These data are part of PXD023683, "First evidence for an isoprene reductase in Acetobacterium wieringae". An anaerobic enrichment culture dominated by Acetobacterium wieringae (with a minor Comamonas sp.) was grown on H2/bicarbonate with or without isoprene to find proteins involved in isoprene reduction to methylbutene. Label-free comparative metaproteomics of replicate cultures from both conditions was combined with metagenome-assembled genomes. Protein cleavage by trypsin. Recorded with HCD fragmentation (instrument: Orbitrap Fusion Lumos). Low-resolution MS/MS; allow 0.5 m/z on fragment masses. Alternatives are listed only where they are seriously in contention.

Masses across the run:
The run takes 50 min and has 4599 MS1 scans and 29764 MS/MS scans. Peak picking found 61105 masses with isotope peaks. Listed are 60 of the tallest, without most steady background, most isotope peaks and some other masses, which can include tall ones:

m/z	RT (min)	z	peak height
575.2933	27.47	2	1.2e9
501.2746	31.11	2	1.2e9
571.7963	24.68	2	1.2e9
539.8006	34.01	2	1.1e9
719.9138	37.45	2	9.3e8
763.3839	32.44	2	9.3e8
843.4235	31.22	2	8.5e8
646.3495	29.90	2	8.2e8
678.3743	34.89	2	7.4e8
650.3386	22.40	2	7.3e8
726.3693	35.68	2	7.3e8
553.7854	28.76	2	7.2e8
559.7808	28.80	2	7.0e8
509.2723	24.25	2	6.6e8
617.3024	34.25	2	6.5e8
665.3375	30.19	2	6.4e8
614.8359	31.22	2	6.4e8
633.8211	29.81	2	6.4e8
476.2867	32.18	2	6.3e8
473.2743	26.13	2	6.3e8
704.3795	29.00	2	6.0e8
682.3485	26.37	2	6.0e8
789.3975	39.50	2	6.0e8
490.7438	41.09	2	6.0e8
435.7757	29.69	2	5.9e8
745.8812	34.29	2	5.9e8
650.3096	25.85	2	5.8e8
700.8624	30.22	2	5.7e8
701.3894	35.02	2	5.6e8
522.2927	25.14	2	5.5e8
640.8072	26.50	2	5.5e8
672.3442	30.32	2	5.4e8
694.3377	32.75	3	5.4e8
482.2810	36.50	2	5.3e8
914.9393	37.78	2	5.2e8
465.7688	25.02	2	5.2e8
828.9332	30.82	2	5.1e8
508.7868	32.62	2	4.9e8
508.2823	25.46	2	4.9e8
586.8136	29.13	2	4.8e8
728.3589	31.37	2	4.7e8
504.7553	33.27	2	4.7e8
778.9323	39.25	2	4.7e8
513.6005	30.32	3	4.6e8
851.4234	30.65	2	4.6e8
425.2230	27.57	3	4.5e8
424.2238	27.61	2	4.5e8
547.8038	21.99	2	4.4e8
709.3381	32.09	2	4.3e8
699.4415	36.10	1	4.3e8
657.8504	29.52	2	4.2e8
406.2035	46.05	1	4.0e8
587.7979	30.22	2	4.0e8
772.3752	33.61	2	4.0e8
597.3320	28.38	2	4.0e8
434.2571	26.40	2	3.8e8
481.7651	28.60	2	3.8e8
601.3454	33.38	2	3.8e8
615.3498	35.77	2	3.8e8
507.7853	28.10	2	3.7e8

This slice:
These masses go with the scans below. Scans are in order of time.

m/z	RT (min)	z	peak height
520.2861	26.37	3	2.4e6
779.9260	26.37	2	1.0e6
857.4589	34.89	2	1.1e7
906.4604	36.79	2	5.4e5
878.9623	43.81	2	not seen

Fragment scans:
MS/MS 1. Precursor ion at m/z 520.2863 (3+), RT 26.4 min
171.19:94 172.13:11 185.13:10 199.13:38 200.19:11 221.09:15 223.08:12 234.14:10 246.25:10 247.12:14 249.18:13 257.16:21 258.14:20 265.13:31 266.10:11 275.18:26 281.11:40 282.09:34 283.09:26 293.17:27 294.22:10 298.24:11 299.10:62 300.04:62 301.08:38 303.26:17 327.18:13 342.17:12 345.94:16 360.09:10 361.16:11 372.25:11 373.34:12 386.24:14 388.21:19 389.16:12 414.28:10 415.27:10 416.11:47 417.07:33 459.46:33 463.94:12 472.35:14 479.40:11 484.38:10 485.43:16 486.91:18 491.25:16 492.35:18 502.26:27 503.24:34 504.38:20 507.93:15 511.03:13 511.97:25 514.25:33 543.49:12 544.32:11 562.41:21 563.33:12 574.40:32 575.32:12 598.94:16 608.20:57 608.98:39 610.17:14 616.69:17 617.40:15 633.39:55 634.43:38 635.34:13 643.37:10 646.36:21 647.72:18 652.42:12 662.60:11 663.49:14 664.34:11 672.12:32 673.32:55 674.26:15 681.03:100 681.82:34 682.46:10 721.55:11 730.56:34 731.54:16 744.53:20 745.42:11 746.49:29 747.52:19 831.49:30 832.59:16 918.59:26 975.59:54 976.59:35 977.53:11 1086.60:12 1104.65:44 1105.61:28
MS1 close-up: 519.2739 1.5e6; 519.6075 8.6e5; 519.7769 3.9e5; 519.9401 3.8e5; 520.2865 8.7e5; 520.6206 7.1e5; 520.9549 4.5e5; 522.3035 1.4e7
Possible peptides:
  VVGAQEGSSAVDAIKK - confident
Fragment ions: a2 at 171.19; b2 at 199.13; y2 at 275.18; b4 at 327.18; y3 at 388.21; y8 2+ at 416.11; y4 at 459.46; precursor-H2O 3+ at 514.25; y5 at 574.40; y5 iso1 at 575.32; y13 2+ at 652.42; y6 at 673.32; y6 iso1 at 674.26; y14 2+ at 681.03; y15 2+ at 730.56; y7 at 744.53; y7 iso1 at 745.42; y8 at 831.49; y8 iso1 at 832.59; y9 at 918.59; y10 at 975.59; y10 iso1 at 976.59; y11 at 1104.65; y11 iso1 at 1105.61

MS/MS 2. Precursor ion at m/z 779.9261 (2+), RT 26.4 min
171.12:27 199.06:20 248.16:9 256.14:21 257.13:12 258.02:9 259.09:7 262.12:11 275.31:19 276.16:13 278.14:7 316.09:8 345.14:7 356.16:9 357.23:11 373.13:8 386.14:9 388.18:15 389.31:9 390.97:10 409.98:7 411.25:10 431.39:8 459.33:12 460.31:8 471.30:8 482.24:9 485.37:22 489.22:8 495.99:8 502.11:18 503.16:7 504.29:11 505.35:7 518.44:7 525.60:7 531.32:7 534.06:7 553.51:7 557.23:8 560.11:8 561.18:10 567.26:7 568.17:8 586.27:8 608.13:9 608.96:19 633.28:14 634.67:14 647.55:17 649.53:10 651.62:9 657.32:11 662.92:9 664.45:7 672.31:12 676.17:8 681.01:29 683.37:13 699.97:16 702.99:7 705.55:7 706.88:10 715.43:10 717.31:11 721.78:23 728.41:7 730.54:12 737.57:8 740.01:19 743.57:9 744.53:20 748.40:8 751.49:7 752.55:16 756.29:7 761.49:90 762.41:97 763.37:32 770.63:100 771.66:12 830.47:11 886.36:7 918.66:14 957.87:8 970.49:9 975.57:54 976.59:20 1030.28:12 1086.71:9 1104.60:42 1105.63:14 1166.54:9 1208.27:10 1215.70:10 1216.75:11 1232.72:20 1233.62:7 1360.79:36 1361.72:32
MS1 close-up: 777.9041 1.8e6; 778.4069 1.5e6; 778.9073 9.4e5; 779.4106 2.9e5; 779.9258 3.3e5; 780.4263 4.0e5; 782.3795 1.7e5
The same neutral mass as scan 1, in a different charge state and at about the same time. The peaks in common include that scan's y3, y4, y7, y9, y10, y11, y14 2+ and y15 2+.
Possible peptides:
  VVGAQEGSSAVDAIKK - confident
Fragment ions: a2 at 171.12; b2 at 199.06; b3 at 256.14; y2 at 275.31; y3 at 388.18; y4 at 459.33; b6-NH3 at 567.26; y14 2+ at 681.01; b8 at 728.41; y15 2+ at 730.54; y7 at 744.53; precursor-H2O 2+ at 770.63; b10 at 886.36; y9 at 918.66; y10 at 975.57; y10 iso1 at 976.59; y11 at 1104.60; y11 iso1 at 1105.63; y12 at 1232.72; y12 iso1 at 1233.62; y14 at 1360.79; y14 iso1 at 1361.72

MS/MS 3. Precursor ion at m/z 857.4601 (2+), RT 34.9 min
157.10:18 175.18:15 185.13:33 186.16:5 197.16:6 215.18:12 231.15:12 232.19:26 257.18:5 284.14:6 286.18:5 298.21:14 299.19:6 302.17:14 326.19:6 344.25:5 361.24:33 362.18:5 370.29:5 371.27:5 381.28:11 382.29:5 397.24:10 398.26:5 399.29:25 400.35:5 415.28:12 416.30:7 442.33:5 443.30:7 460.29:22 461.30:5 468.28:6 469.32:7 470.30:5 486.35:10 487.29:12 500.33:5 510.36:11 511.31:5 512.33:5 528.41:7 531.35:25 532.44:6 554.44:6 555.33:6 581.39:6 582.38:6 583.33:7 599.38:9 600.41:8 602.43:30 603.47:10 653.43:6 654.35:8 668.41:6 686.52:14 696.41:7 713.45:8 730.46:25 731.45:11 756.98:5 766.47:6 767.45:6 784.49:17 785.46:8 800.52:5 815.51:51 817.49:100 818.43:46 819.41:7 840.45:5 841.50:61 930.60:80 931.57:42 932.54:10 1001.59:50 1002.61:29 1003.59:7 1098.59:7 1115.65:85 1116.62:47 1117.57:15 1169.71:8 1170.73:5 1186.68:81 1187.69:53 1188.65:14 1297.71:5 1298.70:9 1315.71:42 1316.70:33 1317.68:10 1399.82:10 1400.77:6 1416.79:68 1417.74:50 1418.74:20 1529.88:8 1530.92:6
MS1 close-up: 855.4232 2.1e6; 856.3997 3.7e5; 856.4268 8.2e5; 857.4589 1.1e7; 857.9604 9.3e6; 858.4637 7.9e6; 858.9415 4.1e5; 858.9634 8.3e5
Possible peptides:
  ALITEANALSQAAVEGR - confident
Fragment ions: a2 or y1-H2O at 157.10; y1 at 175.18; b2 at 185.13; y2-NH3 at 215.18; y2 at 232.19; b3 at 298.21; y3-NH3 at 344.25; y3 at 361.24; y3 iso1 at 362.18; b4-H2O at 381.28; b4 at 399.29; b4 iso1 at 400.35; y4-H2O at 442.33; y4-NH3 at 443.30; y4 at 460.29; y4 iso1 at 461.30; a5 at 500.33; b5-H2O at 510.36; b5 at 528.41; y5 at 531.35; y5 iso1 at 532.44; b6-H2O at 581.39; b6-NH3 at 582.38; b6 at 599.38; y6 at 602.43; y6 iso1 at 603.47; b7-NH3 at 696.41; b7 at 713.45; y7 at 730.46; y7 iso1 at 731.45; b8-H2O at 766.47; b8-NH3 at 767.45; b8 at 784.49; b8 iso1 at 785.46; y8-NH3 at 800.52; y8 at 817.49; y8 iso1 at 818.43; y9 at 930.60; y9 iso1 at 931.57; y10 at 1001.59; y10 iso1 at 1002.61; y11-NH3 at 1098.59; y11 at 1115.65; y11 iso1 at 1116.62; y12-NH3 at 1169.71; y12-NH3 iso1 at 1170.73; y12 at 1186.68; y12 iso1 at 1187.69; y13-H2O at 1297.71; y13-NH3 at 1298.70; y13 at 1315.71; y13 iso1 at 1316.70; y14-NH3 at 1399.82; y14-NH3 iso1 at 1400.77; y14 at 1416.79; y14 iso1 at 1417.74; y15 at 1529.88; y15 iso1 at 1530.92

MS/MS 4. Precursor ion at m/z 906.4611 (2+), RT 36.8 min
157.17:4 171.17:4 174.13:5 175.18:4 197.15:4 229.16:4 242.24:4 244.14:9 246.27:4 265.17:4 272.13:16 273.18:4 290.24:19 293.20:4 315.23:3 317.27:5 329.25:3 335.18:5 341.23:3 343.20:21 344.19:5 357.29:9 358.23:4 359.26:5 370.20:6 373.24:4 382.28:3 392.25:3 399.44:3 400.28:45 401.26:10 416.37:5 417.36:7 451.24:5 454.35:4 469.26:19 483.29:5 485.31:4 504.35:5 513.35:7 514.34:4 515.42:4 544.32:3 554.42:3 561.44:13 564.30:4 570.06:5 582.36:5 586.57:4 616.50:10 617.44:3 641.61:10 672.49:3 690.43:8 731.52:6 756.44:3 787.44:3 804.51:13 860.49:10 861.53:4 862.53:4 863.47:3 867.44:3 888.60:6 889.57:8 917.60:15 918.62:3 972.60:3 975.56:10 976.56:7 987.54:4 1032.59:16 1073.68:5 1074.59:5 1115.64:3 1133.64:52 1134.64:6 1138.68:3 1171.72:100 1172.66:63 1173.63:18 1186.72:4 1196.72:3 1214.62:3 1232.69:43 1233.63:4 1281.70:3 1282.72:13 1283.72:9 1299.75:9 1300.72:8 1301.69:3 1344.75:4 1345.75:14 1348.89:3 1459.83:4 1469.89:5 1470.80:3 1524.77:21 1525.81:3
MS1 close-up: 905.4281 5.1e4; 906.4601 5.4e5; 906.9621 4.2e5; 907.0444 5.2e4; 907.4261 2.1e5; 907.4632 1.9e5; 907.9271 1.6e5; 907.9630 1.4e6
Possible peptides:
  [Carbamyl]-IDAGLQPVDEDTVVAAR - fairly confident
Fragment ions: y1 at 175.18; y2-NH3 at 229.16; a2 at 244.14; y2 at 246.27; b2 at 272.13; a3 at 315.23; y3 at 317.27; b3 at 343.20; b4-H2O at 382.28; b4 at 400.28; b4 iso1 at 401.26; y4 at 416.37; a5 at 485.31; b5 at 513.35; y5 at 515.42; y6 at 616.50; y6 iso1 at 617.44; y12-H2O 2+ or b6 at 641.61; y7 at 731.52; y8 at 860.49; y8 iso1 at 861.53; y9 at 975.56; y9 iso1 at 976.56; y11 at 1171.72; y11 iso1 at 1172.66; b11 at 1196.72; y12-H2O at 1281.70; y12-NH3 at 1282.72; y12-NH3 iso1 at 1283.72; y12 at 1299.75; y12 iso1 at 1300.72; y14 at 1469.89; y14 iso1 at 1470.80

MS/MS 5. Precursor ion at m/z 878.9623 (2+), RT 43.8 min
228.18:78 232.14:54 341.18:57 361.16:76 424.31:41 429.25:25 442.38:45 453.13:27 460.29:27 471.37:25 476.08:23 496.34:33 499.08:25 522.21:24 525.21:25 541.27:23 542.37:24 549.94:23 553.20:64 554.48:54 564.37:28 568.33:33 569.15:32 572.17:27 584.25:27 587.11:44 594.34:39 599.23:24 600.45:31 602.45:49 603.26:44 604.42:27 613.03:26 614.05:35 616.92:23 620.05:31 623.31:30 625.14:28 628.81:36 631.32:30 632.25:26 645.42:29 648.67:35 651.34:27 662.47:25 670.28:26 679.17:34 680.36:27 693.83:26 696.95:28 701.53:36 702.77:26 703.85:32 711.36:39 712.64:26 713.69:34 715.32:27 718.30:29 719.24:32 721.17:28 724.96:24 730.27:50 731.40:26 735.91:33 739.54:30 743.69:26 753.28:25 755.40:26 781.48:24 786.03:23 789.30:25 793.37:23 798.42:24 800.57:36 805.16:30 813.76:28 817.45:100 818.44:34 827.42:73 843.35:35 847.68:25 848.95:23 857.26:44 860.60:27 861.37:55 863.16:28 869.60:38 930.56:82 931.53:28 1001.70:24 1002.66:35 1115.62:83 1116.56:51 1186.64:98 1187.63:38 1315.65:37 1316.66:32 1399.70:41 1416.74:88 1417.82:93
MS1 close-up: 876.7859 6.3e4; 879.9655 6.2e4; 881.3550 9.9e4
Compared with scan 3, this peptide measures about 43.00 Da heavier. Recurring here: scan 3's y7, y8, y9, y10, y11, y12, y13 and y14. Shifted by that mass: that scan's b2 to 228.18, b3 to 341.18, b4 to 442.38, b8 to 827.42.
Possible peptides:
  [Carbamyl]-ALITEANALSQAAVEGR - fairly confident
Fragment ions: b2 at 228.18; y2 at 232.14; b3 at 341.18; y3 at 361.16; b4-H2O at 424.31; b4 at 442.38; y4 at 460.29; y6 at 602.45; y7 at 730.27; y7 iso1 at 731.40; y8 at 817.45; y8 iso1 at 818.44; b8 at 827.42; y9 at 930.56; y9 iso1 at 931.53; y10 at 1001.70; y11 at 1115.62; y11 iso1 at 1116.56; y12 at 1186.64; y12 iso1 at 1187.63; y13 at 1315.65; y13 iso1 at 1316.66; y14 at 1416.74; y14 iso1 at 1417.82

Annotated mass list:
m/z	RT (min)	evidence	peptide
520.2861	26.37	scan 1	VVGAQEGSSAVDAIKK
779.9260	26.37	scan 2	VVGAQEGSSAVDAIKK
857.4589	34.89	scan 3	ALITEANALSQAAVEGR
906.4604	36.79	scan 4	[Carbamyl]-IDAGLQPVDEDTVVAAR
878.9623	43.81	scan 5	[Carbamyl]-ALITEANALSQAAVEGR